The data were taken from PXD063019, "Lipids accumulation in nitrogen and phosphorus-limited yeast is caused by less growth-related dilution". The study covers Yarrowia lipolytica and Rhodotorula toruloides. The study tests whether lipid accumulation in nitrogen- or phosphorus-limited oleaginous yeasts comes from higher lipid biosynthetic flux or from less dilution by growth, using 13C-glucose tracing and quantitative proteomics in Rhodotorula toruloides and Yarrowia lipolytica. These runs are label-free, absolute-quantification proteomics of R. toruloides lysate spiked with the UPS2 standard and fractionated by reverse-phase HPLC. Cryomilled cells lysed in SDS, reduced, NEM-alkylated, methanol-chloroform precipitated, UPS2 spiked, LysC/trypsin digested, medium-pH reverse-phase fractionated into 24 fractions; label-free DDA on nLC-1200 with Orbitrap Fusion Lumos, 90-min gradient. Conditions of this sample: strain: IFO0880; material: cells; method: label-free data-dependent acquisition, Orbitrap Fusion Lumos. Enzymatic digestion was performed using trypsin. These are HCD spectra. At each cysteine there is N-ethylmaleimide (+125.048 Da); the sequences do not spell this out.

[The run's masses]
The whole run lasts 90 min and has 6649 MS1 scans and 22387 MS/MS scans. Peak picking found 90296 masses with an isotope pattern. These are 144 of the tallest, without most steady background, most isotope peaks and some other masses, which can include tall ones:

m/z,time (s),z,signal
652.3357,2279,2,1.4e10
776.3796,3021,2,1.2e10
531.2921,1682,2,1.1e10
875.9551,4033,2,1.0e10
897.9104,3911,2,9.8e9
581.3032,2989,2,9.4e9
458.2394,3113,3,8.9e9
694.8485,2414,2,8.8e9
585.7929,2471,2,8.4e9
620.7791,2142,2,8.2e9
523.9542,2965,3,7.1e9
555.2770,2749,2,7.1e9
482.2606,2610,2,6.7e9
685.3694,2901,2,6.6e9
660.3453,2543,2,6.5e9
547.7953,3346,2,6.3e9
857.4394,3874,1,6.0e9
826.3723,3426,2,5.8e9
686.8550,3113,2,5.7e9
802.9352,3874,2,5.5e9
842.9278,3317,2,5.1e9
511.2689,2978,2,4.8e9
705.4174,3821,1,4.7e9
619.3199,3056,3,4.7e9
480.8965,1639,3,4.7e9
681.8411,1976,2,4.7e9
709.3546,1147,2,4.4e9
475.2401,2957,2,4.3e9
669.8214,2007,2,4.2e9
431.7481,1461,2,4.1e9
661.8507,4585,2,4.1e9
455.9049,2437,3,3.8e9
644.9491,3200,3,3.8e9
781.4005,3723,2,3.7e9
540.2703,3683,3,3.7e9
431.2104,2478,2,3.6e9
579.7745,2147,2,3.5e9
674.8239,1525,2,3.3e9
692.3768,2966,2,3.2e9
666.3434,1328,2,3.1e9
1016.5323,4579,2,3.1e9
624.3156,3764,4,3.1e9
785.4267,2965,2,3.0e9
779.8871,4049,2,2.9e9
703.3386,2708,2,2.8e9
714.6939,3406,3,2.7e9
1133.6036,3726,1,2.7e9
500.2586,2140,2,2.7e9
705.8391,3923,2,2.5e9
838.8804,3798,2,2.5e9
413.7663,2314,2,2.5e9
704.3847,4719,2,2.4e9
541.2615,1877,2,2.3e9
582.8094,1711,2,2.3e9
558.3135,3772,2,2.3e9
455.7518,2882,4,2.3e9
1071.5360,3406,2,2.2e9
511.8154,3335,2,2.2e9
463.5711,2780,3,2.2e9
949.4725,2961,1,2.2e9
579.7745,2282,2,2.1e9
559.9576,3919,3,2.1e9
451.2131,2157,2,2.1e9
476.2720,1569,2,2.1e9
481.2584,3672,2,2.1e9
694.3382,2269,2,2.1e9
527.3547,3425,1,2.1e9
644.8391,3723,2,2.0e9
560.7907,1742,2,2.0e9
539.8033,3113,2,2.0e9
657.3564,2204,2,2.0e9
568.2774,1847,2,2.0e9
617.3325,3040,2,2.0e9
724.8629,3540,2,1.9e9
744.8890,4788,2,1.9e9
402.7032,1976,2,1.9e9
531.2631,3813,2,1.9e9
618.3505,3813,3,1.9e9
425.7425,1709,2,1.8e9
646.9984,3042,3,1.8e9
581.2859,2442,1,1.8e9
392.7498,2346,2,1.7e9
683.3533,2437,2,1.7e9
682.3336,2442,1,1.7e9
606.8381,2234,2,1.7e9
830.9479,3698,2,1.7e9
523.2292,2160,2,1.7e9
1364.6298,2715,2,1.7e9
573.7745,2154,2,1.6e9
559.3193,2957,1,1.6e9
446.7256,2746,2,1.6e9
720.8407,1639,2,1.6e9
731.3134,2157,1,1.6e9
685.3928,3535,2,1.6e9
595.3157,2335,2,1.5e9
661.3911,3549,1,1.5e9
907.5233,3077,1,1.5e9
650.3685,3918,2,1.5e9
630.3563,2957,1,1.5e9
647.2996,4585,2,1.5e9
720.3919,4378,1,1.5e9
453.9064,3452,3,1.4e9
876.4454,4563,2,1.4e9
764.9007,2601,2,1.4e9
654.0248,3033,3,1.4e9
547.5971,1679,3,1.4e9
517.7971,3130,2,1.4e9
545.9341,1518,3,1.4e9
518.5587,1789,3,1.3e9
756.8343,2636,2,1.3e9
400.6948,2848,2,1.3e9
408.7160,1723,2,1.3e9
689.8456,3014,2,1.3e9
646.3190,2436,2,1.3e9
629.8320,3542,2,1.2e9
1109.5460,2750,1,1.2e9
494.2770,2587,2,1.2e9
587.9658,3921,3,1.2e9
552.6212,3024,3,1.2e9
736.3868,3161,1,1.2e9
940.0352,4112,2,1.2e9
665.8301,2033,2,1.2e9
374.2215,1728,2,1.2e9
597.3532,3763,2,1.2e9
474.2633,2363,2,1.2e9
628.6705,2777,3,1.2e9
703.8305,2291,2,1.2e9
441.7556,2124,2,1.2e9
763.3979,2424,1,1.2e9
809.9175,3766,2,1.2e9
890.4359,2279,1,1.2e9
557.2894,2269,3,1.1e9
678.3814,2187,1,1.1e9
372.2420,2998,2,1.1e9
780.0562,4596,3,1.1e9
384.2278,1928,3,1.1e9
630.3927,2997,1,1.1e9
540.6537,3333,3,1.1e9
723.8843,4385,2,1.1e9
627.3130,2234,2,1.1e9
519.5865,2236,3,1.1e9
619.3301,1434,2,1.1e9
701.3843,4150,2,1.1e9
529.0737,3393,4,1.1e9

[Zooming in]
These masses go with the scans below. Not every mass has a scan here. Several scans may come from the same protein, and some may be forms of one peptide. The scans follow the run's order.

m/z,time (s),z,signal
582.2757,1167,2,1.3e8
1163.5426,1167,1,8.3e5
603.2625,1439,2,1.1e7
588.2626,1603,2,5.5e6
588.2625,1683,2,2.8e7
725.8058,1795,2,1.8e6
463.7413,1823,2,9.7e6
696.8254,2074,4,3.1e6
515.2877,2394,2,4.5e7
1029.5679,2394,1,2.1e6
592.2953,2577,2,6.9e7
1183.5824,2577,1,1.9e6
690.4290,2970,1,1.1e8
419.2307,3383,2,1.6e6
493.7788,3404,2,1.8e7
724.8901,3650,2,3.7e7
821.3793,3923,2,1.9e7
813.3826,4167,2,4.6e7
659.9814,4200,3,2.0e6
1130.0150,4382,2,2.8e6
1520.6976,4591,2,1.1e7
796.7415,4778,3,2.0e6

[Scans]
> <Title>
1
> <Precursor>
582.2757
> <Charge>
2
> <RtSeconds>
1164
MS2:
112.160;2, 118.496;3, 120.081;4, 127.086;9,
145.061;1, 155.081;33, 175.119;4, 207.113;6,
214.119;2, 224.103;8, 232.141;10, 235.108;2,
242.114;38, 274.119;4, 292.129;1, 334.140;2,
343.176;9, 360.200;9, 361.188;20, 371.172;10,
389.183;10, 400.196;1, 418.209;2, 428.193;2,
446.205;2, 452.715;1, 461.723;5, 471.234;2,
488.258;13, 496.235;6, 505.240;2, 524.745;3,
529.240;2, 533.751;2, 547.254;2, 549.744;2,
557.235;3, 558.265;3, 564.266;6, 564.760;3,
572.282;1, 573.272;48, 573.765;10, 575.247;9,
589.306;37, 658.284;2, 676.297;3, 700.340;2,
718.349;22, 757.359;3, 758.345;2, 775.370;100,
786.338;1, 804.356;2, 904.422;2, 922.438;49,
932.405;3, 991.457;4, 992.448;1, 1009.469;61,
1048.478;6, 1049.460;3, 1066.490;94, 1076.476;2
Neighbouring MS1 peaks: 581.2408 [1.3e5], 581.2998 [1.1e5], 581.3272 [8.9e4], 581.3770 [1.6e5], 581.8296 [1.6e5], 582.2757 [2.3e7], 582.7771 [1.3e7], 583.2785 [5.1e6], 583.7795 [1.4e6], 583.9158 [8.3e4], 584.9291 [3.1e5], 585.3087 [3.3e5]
Assignment: PGSFGETQQGR (0.99)
Ion assignments: 175.119 y1 | 232.141 y2 | 360.200 y3 | 488.258 y4 | 589.306 y5 | 718.349 y6 | 775.370 y7 | 922.438 y8 | 461.723 y8²⁺ | 1009.469 y9 | 505.240 y9²⁺ | 1066.490 y10 | 533.751 y10²⁺ | 155.081 b2 | 242.114 b3 | 389.183 b4 | 446.205 b5 | 575.247 b6 | 676.297 b7 | 804.356 b8 | 932.405 b9 | 343.176 y3-NH3 | 471.234 y4-NH3 | 572.282 y5-NH3 | 700.340 y6-H2O | 757.359 y7-H2O | 758.345 y7-NH3 | 904.422 y8-H2O | 452.715 y8-H2O²⁺ | 991.457 y9-H2O | 992.448 y9-NH3 | 496.235 y9-H2O²⁺ | 1048.478 y10-H2O | 1049.460 y10-NH3 | 524.745 y10-H2O²⁺ | 224.103 b3-H2O | 371.172 b4-H2O | 428.193 b5-H2O | 557.235 b6-H2O | 658.284 b7-H2O | 786.338 b8-H2O | 127.086 a2 | 214.119 a3 | 361.188 a4 | 418.209 a5 | 547.254 a6 | 573.272 prec-H2O²⁺ | 573.765 prec-NH3²⁺ | 145.061 int(GS) | 207.113 int(SF-CO) | 235.108 int(SF) | 274.119 int(GSF-H2O) | 292.129 int(GSF) | 334.140 int(FGE) | 120.081 F immonium

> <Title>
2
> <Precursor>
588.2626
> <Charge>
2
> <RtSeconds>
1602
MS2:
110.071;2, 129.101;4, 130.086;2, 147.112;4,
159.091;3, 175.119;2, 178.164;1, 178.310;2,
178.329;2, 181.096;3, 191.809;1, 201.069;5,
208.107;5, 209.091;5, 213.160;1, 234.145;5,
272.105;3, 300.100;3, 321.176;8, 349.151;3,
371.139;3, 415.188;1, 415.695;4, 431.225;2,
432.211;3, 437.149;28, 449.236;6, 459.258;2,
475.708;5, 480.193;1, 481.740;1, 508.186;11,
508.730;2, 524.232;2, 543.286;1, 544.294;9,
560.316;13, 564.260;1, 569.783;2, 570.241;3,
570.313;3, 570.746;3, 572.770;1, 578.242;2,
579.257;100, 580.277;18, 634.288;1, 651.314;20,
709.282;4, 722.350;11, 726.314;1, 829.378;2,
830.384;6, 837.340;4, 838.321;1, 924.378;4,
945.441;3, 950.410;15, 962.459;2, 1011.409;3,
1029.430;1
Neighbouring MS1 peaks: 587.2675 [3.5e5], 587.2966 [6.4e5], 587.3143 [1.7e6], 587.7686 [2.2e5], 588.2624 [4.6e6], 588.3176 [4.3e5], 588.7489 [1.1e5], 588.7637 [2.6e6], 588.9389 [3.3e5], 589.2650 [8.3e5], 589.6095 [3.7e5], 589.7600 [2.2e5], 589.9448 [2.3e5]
Assignment: QPCAAMQSSK (0.99)
Ion assignments: 147.112 y1 | 234.145 y2 | 321.176 y3 | 449.236 y4 | 580.277 y5 | 651.314 y6 | 722.350 y7 | 950.410 y8 | 475.708 y8²⁺ | 524.232 y9²⁺ | 129.101 y1-H2O | 130.086 y1-NH3 | 431.225 y4-H2O | 432.211 y4-NH3 | 634.288 y6-NH3 | 208.107 b2-H2O | 209.091 b2-NH3 | 437.149 b3-NH3 | 508.186 b4-NH3 | 578.242 b5-H2O | 709.282 b6-H2O | 837.340 b7-H2O | 838.321 b7-NH3 | 924.378 b8-H2O | 1011.409 b9-H2O | 579.257 prec-H2O²⁺ | 272.105 int(CA-CO) | 300.100 int(CA) | 371.139 int(CAA)

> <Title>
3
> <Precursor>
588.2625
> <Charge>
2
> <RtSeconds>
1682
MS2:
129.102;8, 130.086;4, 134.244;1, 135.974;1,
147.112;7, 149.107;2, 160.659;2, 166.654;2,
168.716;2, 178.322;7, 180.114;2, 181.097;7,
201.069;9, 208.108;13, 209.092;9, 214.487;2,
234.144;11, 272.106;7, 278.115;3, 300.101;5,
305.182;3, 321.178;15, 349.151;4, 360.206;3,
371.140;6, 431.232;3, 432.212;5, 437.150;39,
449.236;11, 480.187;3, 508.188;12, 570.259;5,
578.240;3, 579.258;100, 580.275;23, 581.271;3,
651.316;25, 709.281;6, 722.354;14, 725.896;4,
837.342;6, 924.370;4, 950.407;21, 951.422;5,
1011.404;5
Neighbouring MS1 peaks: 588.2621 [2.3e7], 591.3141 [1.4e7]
Same precursor as scan 2. Recurring here: scan 2's y1, y2, y3, y4, y5, y6, y7 and y8.
Assignment: QPCAAMQSSK (0.99)
Ion assignments: 147.112 y1 | 234.144 y2 | 321.178 y3 | 449.236 y4 | 580.275 y5 | 651.316 y6 | 722.354 y7 | 950.407 y8 | 129.102 y1-H2O | 130.086 y1-NH3 | 431.232 y4-H2O | 432.212 y4-NH3 | 208.108 b2-H2O | 209.092 b2-NH3 | 437.150 b3-NH3 | 508.188 b4-NH3 | 578.240 b5-H2O | 709.281 b6-H2O | 837.342 b7-H2O | 924.370 b8-H2O | 1011.404 b9-H2O | 579.258 prec-H2O²⁺ | 272.106 int(CA-CO) | 300.101 int(CA) | 371.140 int(CAA)

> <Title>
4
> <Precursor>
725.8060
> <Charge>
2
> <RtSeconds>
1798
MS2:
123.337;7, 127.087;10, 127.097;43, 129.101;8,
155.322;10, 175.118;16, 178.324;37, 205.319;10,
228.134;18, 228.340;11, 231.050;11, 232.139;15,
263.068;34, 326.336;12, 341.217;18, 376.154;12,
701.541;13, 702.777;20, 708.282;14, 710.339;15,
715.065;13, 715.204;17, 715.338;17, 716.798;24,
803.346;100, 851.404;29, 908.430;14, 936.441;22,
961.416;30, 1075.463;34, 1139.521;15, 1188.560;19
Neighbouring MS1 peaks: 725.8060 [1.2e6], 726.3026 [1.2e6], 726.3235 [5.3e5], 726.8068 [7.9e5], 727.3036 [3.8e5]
Assignment: DM(+15.99)LNGTPNGMGDGR (0.90)
Ion assignments: 175.118 y1 | 232.139 y2 | 803.346 y8 | 961.416 y10 | 1075.463 y11 | 1188.560 y12 | 263.068 b2 | 376.154 b3 | 716.798 prec-H2O²⁺ | 228.134 int(LN)

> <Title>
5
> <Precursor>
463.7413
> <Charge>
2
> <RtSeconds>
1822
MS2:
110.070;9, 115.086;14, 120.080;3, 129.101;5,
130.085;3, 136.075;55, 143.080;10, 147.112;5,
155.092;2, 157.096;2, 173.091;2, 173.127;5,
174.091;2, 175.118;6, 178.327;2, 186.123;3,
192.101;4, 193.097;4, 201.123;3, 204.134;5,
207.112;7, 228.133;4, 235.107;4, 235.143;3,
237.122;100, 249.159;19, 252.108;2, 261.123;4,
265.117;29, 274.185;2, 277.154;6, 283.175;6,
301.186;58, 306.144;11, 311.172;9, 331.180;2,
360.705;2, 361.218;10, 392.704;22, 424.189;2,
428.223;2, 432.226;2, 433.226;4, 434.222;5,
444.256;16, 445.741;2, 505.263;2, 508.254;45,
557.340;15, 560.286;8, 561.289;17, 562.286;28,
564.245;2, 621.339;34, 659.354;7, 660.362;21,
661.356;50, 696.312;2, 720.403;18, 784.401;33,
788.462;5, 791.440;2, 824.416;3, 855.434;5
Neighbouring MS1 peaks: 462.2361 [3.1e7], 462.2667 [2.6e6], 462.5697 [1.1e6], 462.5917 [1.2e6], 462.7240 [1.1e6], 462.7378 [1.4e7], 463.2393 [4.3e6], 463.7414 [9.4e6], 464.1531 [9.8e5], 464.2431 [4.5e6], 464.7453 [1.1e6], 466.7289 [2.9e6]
Assignment: AAYIM(+15.99)SVR (0.99)
Ion assignments: 175.118 y1 | 274.185 y2 | 361.218 y3 | 508.254 y4 | 621.339 y5 | 311.172 y5²⁺ | 784.401 y6 | 392.704 y6²⁺ | 855.434 y7 | 428.223 y7²⁺ | 143.080 b2 | 306.144 b3 | 444.256 y4-CH4SO | 557.340 y5-CH4SO | 720.403 y6-CH4SO | 360.705 y6-CH4SO²⁺ | 791.440 y7-CH4SO | 115.086 a2 | 424.189 int(YIM(+15.99)) | 136.075 Y immonium
Probably co-isolated: TYVGAMPGK (2+), giving 147.112 y1 | 204.134 y2 | 265.117 b2 | 301.186 y3 | 432.226 y4 | 560.286 y6 | 659.354 y7

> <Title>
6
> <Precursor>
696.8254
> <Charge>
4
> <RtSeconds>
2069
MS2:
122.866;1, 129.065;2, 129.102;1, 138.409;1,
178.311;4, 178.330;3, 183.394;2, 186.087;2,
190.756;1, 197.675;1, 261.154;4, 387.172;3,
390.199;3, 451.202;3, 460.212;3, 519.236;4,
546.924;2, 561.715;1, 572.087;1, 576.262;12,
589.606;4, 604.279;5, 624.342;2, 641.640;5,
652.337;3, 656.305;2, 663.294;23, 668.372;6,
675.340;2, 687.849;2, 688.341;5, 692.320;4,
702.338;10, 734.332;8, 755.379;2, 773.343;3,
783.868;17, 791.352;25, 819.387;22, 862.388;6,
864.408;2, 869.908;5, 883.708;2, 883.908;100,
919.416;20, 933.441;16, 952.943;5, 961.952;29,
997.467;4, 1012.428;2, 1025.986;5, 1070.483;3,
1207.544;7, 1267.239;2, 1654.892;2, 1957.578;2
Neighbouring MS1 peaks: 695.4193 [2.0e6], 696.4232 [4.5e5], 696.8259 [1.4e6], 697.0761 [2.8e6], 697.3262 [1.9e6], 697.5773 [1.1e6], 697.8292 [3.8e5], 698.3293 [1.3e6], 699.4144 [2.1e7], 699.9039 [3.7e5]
Assignment: AGRGEGGAVGEEHPVYAEVGAGASGEEGGK (0.99)
Ion assignments: 261.154 y3 | 390.199 y4 | 519.236 y5 | 576.262 y6 | 663.294 y7 | 734.332 y8 | 791.352 y9 | 862.388 y10 | 919.416 y11 | 460.212 y11²⁺ | 129.065 b2 | 656.305 b8 | 755.379 b9 | 1070.483 b12 | 1207.544 b13 | 604.279 b13²⁺ | 702.338 b15²⁺ | 783.868 b16²⁺ | 819.387 b17²⁺ | 883.908 b18²⁺ | 589.606 b18³⁺ | 933.441 b19²⁺ | 961.952 b20²⁺ | 641.640 b20³⁺ | 997.467 b21²⁺ | 1025.986 b22²⁺ | 129.102 y1-H2O | 773.343 y9-H2O | 387.172 y9-H2O²⁺ | 451.202 y11-H2O²⁺ | 952.943 b20-H2O²⁺ | 692.320 prec-H2O⁴⁺ | 186.087 int(GGA)

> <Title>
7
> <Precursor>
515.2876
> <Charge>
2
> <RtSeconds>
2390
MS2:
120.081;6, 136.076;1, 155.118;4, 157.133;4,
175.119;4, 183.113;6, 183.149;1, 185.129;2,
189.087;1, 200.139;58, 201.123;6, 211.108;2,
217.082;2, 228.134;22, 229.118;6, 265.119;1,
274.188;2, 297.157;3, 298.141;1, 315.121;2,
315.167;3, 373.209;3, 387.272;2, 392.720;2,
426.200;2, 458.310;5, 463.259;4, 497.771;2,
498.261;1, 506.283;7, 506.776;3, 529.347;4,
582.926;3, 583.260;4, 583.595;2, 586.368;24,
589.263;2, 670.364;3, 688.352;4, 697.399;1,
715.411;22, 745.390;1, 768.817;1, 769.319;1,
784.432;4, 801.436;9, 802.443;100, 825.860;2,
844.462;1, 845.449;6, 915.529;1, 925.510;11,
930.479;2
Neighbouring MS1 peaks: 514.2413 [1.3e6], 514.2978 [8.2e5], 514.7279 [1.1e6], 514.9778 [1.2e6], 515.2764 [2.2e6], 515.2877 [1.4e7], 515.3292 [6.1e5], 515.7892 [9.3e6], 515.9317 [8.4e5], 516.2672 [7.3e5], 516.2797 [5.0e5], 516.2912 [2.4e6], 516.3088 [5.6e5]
Assignment: NLSEGAALVR (0.99)
Ion assignments: 175.119 y1 | 274.188 y2 | 387.272 y3 | 458.310 y4 | 529.347 y5 | 586.368 y6 | 715.411 y7 | 802.443 y8 | 915.529 y9 | 228.134 b2 | 315.167 b3 | 697.399 y7-H2O | 784.432 y8-H2O | 392.720 y8-H2O²⁺ | 211.108 b2-NH3 | 297.157 b3-H2O | 298.141 b3-NH3 | 426.200 b4-H2O | 200.139 a2 | 506.283 prec-H2O²⁺ | 506.776 prec-NH3²⁺ | 157.133 int(AL-CO) | 183.113 int(LS-H2O) | 185.129 int(AL) | 189.087 int(SE-CO) | 201.123 int(LS) | 217.082 int(SE)
Probably co-isolated: VELSVEPEK (2+), giving 229.118 b2 | 373.209 y3 | 688.352 y6 | 801.436 y7 | 930.479 y8

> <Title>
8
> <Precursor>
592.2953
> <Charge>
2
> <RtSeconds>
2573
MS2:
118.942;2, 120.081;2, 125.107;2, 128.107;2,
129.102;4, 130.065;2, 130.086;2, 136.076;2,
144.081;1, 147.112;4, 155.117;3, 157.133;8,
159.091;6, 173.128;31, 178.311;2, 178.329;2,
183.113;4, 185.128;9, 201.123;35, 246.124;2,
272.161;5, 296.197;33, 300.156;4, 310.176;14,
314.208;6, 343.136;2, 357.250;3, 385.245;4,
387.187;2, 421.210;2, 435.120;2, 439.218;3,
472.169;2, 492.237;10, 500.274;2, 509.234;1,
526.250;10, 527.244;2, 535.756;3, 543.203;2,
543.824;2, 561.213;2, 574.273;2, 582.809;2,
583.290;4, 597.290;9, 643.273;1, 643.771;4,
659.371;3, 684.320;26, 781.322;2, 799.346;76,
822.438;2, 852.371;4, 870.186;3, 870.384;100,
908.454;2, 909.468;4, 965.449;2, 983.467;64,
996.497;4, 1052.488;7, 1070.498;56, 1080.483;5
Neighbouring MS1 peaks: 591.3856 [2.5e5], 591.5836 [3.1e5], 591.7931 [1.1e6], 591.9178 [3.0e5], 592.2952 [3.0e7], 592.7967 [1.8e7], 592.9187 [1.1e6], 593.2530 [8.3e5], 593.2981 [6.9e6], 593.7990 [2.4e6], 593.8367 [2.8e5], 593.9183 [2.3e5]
Assignment: LSLADSASEYK (0.99)
Ion assignments: 147.112 y1 | 310.176 y2 | 439.218 y3 | 526.250 y4 | 597.290 y5 | 684.320 y6 | 799.346 y7 | 870.384 y8 | 983.467 y9 | 492.237 y9²⁺ | 1070.498 y10 | 535.756 y10²⁺ | 201.123 b2 | 314.208 b3 | 385.245 b4 | 500.274 b5 | 129.102 y1-H2O | 130.086 y1-NH3 | 421.210 y3-H2O | 852.371 y8-H2O | 965.449 y9-H2O | 1052.488 y10-H2O | 527.244 y10-NH3²⁺ | 183.113 b2-H2O | 296.197 b3-H2O | 173.128 a2 | 357.250 a4 | 583.290 prec-H2O²⁺ | 157.133 int(LA-CO) | 185.128 int(LA) | 272.161 int(SLA) | 300.156 int(LAD) | 387.187 int(SLAD) | 136.076 Y immonium

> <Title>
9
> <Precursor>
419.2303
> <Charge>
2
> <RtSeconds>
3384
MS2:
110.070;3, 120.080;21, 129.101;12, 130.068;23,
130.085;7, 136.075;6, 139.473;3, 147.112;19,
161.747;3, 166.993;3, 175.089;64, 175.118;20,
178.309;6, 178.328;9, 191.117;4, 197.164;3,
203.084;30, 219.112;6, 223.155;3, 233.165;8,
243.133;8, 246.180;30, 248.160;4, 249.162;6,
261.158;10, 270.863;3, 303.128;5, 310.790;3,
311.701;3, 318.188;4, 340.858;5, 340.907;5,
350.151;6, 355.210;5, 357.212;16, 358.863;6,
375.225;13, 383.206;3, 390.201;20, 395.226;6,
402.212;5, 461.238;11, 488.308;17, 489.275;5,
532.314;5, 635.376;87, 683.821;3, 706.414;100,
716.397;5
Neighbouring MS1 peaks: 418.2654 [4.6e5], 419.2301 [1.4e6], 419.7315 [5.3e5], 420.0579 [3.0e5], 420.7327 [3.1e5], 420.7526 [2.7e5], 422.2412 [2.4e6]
Assignment: MAFLEVK (0.99)
Ion assignments: 147.112 y1 | 246.180 y2 | 375.225 y3 | 488.308 y4 | 635.376 y5 | 318.188 y5²⁺ | 706.414 y6 | 203.084 b2 | 350.151 b3 | 129.101 y1-H2O | 130.085 y1-NH3 | 357.212 y3-H2O | 175.089 a2 | 191.117 int(AF-CO) | 219.112 int(AF) | 233.165 int(FL-CO) | 243.133 int(LE) | 261.158 int(FL) | 390.201 int(FLE) | 461.238 int(AFLE) | 120.080 F immonium

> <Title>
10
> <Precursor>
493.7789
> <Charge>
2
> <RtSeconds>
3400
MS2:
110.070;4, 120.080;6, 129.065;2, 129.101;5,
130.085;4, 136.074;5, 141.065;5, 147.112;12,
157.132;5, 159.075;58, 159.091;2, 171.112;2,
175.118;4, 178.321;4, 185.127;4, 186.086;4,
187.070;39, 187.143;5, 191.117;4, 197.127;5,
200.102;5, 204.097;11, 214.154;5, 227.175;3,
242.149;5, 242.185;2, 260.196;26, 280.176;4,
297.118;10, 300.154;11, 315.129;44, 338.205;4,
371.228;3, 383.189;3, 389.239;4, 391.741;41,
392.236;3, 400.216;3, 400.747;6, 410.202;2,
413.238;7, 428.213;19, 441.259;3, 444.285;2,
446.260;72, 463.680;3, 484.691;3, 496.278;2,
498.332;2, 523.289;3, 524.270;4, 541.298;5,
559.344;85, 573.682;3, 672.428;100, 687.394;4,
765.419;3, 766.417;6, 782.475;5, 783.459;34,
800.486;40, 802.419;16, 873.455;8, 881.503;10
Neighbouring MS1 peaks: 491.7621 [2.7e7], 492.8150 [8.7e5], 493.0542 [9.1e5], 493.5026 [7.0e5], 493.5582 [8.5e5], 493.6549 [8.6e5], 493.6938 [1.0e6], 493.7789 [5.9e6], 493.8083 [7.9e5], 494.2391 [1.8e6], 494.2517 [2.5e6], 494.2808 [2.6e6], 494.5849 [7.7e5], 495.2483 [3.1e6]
Assignment: DAQLLGELK (0.99)
Ion assignments: 147.112 y1 | 260.196 y2 | 389.239 y3 | 446.260 y4 | 559.344 y5 | 280.176 y5²⁺ | 672.428 y6 | 800.486 y7 | 400.747 y7²⁺ | 187.070 b2 | 315.129 b3 | 428.213 b4 | 541.298 b5 | 129.101 y1-H2O | 130.085 y1-NH3 | 242.185 y2-H2O | 371.228 y3-H2O | 782.475 y7-H2O | 783.459 y7-NH3 | 391.741 y7-H2O²⁺ | 392.236 y7-NH3²⁺ | 297.118 b3-H2O | 410.202 b4-H2O | 523.289 b5-H2O | 524.270 b5-NH3 | 159.075 a2 | 400.216 a4 | 171.112 int(LG) | 200.102 int(AQ) | 214.154 int(QL-CO) | 227.175 int(LL) | 242.149 int(QL) | 300.154 int(LGE) | 413.238 int(LLGE)

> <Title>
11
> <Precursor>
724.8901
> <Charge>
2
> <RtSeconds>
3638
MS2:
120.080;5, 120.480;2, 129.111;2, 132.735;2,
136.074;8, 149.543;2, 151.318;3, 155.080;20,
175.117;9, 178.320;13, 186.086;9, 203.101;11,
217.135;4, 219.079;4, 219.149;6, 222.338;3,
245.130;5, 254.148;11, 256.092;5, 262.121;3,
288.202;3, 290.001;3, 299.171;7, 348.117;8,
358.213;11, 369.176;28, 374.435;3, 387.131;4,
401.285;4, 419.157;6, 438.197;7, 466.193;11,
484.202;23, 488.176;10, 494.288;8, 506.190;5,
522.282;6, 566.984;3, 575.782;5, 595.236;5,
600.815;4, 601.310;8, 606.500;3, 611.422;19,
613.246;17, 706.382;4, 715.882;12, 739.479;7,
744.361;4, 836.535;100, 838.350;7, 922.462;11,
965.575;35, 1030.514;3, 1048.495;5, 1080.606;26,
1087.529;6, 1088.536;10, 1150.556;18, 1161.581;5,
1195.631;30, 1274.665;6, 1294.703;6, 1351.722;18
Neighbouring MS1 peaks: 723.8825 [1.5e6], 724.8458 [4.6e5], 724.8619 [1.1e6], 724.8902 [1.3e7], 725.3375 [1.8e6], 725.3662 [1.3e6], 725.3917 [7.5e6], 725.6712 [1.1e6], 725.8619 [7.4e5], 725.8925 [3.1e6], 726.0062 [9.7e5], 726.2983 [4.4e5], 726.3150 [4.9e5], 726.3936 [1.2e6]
Assignment: PGVDDEPQPILLR (0.99)
Ion assignments: 175.117 y1 | 288.202 y2 | 401.285 y3 | 611.422 y5 | 739.479 y6 | 836.535 y7 | 965.575 y8 | 1080.606 y9 | 1195.631 y10 | 1294.703 y11 | 1351.722 y12 | 155.080 b2 | 254.148 b3 | 369.176 b4 | 484.202 b5 | 613.246 b6 | 838.350 b8 | 1048.495 b10 | 1161.581 b11 | 1274.665 b12 | 466.193 b5-H2O | 595.236 b6-H2O | 715.882 prec-H2O²⁺

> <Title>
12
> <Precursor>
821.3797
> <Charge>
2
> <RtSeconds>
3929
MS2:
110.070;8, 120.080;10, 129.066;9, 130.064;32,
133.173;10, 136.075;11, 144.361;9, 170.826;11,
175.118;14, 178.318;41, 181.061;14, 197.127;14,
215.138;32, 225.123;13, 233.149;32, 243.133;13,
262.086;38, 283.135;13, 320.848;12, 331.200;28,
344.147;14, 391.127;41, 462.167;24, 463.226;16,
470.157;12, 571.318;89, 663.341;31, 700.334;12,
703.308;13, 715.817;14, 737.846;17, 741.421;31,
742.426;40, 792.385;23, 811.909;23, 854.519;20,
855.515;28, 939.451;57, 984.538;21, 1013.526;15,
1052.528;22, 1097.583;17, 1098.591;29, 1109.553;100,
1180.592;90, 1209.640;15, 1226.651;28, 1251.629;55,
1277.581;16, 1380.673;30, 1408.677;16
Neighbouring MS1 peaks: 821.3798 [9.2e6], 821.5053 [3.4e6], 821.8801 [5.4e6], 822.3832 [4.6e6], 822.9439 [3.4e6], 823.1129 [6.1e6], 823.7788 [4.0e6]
Assignment: M(+15.99)NEAAGLFESISNSR (0.99)
Ion assignments: 175.118 y1 | 463.226 y4 | 663.341 y6 | 792.385 y7 | 939.451 y8 | 1052.528 y9 | 1109.553 y10 | 1180.592 y11 | 1251.629 y12 | 1380.673 y13 | 262.086 b2 | 391.127 b3 | 462.167 b4 | 703.308 b7 | 129.066 int(AG) | 120.080 F immonium

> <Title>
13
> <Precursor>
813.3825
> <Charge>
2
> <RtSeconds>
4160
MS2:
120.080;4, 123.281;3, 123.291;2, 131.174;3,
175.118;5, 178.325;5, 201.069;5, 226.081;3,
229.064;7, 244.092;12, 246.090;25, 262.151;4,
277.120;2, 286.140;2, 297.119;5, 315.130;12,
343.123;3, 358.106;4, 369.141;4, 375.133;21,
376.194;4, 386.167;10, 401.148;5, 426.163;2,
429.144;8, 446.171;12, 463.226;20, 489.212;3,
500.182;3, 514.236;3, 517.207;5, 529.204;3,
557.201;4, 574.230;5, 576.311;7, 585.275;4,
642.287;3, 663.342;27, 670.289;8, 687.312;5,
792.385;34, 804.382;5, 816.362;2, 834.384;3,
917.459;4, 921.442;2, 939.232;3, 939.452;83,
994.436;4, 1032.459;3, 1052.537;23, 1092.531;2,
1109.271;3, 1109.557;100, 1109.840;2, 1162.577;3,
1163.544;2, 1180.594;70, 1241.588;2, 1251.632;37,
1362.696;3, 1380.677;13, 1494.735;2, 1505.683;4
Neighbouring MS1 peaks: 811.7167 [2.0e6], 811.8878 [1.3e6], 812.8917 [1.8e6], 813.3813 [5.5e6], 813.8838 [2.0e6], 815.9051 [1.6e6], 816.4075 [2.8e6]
Compared with scan 12, the neutral mass is about 15.99 Da lighter. The peaks in common include that scan's y6, y7, y8, y9, y10, y11, y12 and y13. Moved by the same mass: that scan's b2 to 246.090, b3 to 375.133, b4 to 446.171, b7 to 687.312.
Assignment: MNEAAGLFESISNSR (0.99)
Ion assignments: 175.118 y1 | 262.151 y2 | 376.194 y3 | 463.226 y4 | 576.311 y5 | 663.342 y6 | 792.385 y7 | 939.452 y8 | 1052.537 y9 | 1109.557 y10 | 1180.594 y11 | 1251.632 y12 | 1380.677 y13 | 246.090 b2 | 375.133 b3 | 446.171 b4 | 517.207 b5 | 574.230 b6 | 687.312 b7 | 834.384 b8 | 1163.544 b11 | 921.442 y8-H2O | 1092.531 y10-NH3 | 1162.577 y11-H2O | 229.064 b2-NH3 | 358.106 b3-NH3 | 429.144 b4-NH3 | 500.182 b5-NH3 | 557.201 b6-NH3 | 670.289 b7-NH3 | 489.212 a5 | 804.382 prec-H2O²⁺ | 226.081 int(NE-H2O) | 244.092 int(NE) | 277.120 int(FE) | 297.119 int(NEA-H2O) | 315.130 int(NEA) | 386.167 int(NEAA) | 120.080 F immonium

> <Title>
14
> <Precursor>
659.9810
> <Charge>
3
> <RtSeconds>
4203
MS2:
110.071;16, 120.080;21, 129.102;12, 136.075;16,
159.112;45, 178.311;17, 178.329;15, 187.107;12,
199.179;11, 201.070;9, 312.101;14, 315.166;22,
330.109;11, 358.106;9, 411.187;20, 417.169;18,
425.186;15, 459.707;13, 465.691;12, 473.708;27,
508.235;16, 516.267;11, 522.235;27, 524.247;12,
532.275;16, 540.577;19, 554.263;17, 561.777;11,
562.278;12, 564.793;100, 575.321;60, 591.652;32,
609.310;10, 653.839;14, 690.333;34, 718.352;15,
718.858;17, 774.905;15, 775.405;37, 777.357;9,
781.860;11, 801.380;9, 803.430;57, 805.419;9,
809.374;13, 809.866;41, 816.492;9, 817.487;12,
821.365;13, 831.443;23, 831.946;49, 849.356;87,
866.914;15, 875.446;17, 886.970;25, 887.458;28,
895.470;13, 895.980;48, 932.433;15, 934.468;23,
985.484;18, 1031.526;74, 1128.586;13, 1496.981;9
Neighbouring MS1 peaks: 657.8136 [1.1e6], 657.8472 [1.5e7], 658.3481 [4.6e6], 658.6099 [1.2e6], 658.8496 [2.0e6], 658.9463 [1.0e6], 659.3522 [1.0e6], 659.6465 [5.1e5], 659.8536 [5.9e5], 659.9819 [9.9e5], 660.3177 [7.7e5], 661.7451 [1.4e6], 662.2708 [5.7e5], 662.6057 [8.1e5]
Assignment: ISAHDPCPPMLDPMVTK via the M+1 peak (0.90)
Ion assignments: 575.321 y5 | 803.430 y7 | 934.468 y8 | 1031.526 y9 | 516.267 y9²⁺ | 1128.586 y10 | 564.793 y10²⁺ | 932.433 y16²⁺ | 524.247 b5 | 849.356 b7 | 425.186 b7²⁺ | 473.708 b8²⁺ | 522.235 b9²⁺ | 129.102 y1-H2O | 821.365 a7 | 554.263 int(PPMLD) | 110.071 H immonium

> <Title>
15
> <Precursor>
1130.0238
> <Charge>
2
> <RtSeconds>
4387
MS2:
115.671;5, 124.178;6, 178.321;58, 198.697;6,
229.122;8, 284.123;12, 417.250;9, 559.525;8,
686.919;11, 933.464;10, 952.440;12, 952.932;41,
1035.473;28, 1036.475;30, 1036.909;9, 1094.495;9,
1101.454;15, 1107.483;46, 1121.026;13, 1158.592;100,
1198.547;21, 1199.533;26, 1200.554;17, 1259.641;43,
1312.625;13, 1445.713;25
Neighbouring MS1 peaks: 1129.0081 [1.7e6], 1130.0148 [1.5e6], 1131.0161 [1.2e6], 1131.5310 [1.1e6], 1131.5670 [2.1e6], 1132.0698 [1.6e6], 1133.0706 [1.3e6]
Assignment: VLCDEEWTPQNGMLTAAQK (0.90)
Ion assignments: 417.250 y4 | 1158.592 y11 | 1259.641 y12 | 1445.713 y13 | 1101.454 b8 | 1121.026 prec-H2O²⁺

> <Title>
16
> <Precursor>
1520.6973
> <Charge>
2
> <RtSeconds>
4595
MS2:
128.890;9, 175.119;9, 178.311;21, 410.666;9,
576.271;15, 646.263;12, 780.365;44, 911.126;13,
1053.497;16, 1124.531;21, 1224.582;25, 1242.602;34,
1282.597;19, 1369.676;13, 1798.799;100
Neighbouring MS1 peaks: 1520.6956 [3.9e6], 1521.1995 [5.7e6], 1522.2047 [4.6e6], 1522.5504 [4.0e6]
Assignment: GDDASSIVNGLGGVPGSGMSSAASSVGFSQADR (0.90)
Ion assignments: 175.119 y1 | 576.271 y5 | 780.365 y7 | 1053.497 y10 | 1124.531 y11 | 1282.597 y13 | 1798.799 y19 | 646.263 b7 | 1242.602 b14 | 1224.582 b14-H2O

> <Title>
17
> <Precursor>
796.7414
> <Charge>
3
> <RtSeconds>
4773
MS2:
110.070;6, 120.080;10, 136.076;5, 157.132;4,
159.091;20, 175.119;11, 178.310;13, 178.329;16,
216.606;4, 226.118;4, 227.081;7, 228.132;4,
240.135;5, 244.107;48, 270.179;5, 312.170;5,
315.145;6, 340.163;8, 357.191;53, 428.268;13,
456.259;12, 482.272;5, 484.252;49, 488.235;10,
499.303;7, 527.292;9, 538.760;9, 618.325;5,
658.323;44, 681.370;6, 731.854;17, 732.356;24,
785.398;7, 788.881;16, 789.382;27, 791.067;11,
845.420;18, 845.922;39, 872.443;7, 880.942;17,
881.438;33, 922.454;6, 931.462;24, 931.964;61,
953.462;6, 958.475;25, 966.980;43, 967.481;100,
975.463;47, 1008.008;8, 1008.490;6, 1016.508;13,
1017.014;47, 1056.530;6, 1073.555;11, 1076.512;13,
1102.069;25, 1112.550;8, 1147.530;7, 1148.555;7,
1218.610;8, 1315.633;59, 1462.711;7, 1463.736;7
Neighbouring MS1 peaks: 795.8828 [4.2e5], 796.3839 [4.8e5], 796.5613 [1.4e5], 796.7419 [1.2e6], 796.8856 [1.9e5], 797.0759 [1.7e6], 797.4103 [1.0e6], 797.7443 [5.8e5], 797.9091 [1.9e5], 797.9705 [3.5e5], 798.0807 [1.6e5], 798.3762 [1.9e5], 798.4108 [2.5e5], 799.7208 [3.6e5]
Assignment: WGLVATALNFPAATPEQHPPDR (0.99)
Ion assignments: 175.119 y1 | 484.252 y4 | 975.463 y8 | 488.235 y8²⁺ | 1076.512 y9 | 538.760 y9²⁺ | 1147.530 y10 | 1315.633 y12 | 658.323 y12²⁺ | 1462.711 y13 | 731.854 y13²⁺ | 788.881 y14²⁺ | 845.420 y15²⁺ | 880.942 y16²⁺ | 931.462 y17²⁺ | 966.980 y18²⁺ | 1016.508 y19²⁺ | 244.107 b2 | 357.191 b3 | 456.259 b4 | 527.292 b5 | 922.454 y17-H2O²⁺ | 958.475 y18-NH3²⁺ | 1008.008 y19-NH3²⁺ | 681.370 b7-H2O | 428.268 a4 | 499.303 a5 | 791.067 prec-NH3³⁺ | 228.132 int(LN) | 240.135 int(PAA) | 270.179 int(GLV) | 110.070 H immonium | 120.080 F immonium | 159.091 W immonium | 732.356 y13²⁺ iso1 | 789.382 y14²⁺ iso1 | 881.438 y16²⁺ iso1 | 967.481 y18²⁺ iso1

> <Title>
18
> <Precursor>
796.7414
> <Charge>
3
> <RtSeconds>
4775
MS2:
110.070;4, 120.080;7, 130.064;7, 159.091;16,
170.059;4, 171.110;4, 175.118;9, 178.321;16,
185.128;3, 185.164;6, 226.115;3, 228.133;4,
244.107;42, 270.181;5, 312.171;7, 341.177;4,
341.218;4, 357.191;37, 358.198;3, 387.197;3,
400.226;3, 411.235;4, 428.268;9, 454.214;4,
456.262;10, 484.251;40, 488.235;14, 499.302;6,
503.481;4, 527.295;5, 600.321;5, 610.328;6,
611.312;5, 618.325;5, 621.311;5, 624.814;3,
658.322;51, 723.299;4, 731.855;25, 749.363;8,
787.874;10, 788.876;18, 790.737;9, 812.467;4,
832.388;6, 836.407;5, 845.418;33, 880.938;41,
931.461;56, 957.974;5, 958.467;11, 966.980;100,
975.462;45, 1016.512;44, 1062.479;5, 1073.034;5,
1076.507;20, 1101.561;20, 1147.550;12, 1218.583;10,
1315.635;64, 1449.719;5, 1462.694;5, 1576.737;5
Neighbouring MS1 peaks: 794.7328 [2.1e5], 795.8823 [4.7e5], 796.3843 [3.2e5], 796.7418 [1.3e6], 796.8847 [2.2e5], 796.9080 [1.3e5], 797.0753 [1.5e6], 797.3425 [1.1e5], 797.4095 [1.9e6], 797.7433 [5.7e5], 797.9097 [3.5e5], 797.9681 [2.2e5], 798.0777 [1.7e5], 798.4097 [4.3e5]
The same precursor as scan 17 and at about the same time. Shared peaks include scan 17's y13, y13²⁺, y14²⁺, y15²⁺, y16²⁺, y17²⁺, y18²⁺ and y19²⁺.
Assignment: WGLVATALNFPAATPEQHPPDR (0.99)
Ion assignments: 175.118 y1 | 387.197 y3 | 484.251 y4 | 621.311 y5 | 749.363 y6 | 975.462 y8 | 488.235 y8²⁺ | 1076.507 y9 | 1147.550 y10 | 1218.583 y11 | 1315.635 y12 | 658.322 y12²⁺ | 1462.694 y13 | 731.855 y13²⁺ | 1576.737 y14 | 788.876 y14²⁺ | 845.418 y15²⁺ | 880.938 y16²⁺ | 931.461 y17²⁺ | 966.980 y18²⁺ | 1016.512 y19²⁺ | 1101.561 y21²⁺ | 244.107 b2 | 357.191 b3 | 456.262 b4 | 527.295 b5 | 812.467 b8 | 836.407 y15-H2O²⁺ | 957.974 y18-H2O²⁺ | 958.467 y18-NH3²⁺ | 610.328 b6-H2O | 499.302 a5 | 790.737 prec-H2O³⁺ | 185.128 int(AL) | 228.133 int(LN) | 270.181 int(GLV) | 341.218 int(GLVA) | 110.070 H immonium | 120.080 F immonium | 159.091 W immonium

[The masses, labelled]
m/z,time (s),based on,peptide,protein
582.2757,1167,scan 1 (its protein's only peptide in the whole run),PGSFGETQQGR,NAD dependent oxidoreductase (A0A511KGB8) (rests on one peptide)
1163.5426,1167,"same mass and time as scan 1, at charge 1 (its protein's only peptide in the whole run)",PGSFGETQQGR,NAD dependent oxidoreductase (A0A511KGB8) (rests on one peptide)
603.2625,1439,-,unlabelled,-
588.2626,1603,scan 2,QPCAAMQSSK,BY PROTMAP: gi|342320526|gb|EGU12466.1| ATP dependent helicase [Rhodotorula glutinis ATCC 204091] (A0A0K3CH32)
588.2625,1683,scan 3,QPCAAMQSSK,BY PROTMAP: gi|342320526|gb|EGU12466.1| ATP dependent helicase [Rhodotorula glutinis ATCC 204091] (A0A0K3CH32)
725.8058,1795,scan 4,DM(+15.99)LNGTPNGMGDGR,BY PROTMAP: gi|342320526|gb|EGU12466.1| ATP dependent helicase [Rhodotorula glutinis ATCC 204091] (A0A0K3CH32)
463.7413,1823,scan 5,AAYIM(+15.99)SVR,G-protein alpha subunit-domain containing protein (A0A2T0A616)
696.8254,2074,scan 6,AGRGEGGAVGEEHPVYAEVGAGASGEEGGK,RNA helicase (A0A0K3C806)
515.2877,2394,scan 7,NLSEGAALVR,RNA helicase (A0A0K3C806)
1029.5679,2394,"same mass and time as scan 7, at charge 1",NLSEGAALVR,RNA helicase (A0A0K3C806)
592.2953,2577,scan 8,LSLADSASEYK,BY PROTMAP: gi|342320526|gb|EGU12466.1| ATP dependent helicase [Rhodotorula glutinis ATCC 204091] (A0A0K3CH32)
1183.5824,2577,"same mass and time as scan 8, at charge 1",LSLADSASEYK,BY PROTMAP: gi|342320526|gb|EGU12466.1| ATP dependent helicase [Rhodotorula glutinis ATCC 204091] (A0A0K3CH32)
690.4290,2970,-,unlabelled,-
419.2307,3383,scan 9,MAFLEVK,RNA helicase (A0A0K3C806)
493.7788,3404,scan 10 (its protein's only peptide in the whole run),DAQLLGELK,RHTO0S03e02190g1_1 (A0A061ARS6) (rests on one peptide)
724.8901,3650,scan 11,PGVDDEPQPILLR,BY PROTMAP: gi|342320526|gb|EGU12466.1| ATP dependent helicase [Rhodotorula glutinis ATCC 204091] (A0A0K3CH32)
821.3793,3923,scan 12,M(+15.99)NEAAGLFESISNSR,G-protein alpha subunit-domain containing protein (A0A2T0A616)
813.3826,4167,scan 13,MNEAAGLFESISNSR,G-protein alpha subunit-domain containing protein (A0A2T0A616)
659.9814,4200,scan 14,ISAHDPCPPMLDPMVTK via the M+1 peak,G-protein alpha subunit-domain containing protein (A0A2T0A616)
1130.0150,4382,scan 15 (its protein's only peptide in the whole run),VLCDEEWTPQNGMLTAAQK,BY PROTMAP: gi|647395945|emb|CDR37871.1| RHTO0S03e00496g1_1 [Rhodosporidium toruloides] (A0A0K3CIN2) (rests on one peptide)
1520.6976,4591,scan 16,GDDASSIVNGLGGVPGSGMSSAASSVGFSQADR,BY PROTMAP: gi|342320526|gb|EGU12466.1| ATP dependent helicase [Rhodotorula glutinis ATCC 204091] (A0A0K3CH32)
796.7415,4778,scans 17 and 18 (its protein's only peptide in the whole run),WGLVATALNFPAATPEQHPPDR,BY PROTMAP: gi|472586955|gb|EMS24454.1| ARID/BRIGHT DNA-binding domain containing protein [Rhodosporidium toruloides NP11] gi|647394861|emb|CDR36095.1| RHTO0S01e14158g1_1 [Rhodosporidium toruloides] (A0A0K3CJ18) (rests on one peptide)

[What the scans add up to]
- Scans 2, 3, 4, 8, 11 and 16: 5 peptides of BY PROTMAP: gi|342320526|gb|EGU12466.1| ATP dependent helicase [Rhodotorula glutinis ATCC 204091] (FGENESH: predicted gene_7.148, A0A0K3CH32). These scans cover residues 202-211, 274-286, 928-941 and 1020-1063 of its 1086 residues.
- Scans 5, 12, 13 and 14: 3 peptides of G-protein alpha subunit-domain containing protein (AAT19DRAFT_16215, A0A2T0A616). These scans cover residues 200-224 and 342-356 of its 453 residues.
- Scans 6, 7 and 9: 3 peptides of RNA helicase (FGENESH: predicted gene_2.18, A0A0K3C806). These scans cover residues 67-76, 328-334 and 643-672 of its 1021 residues.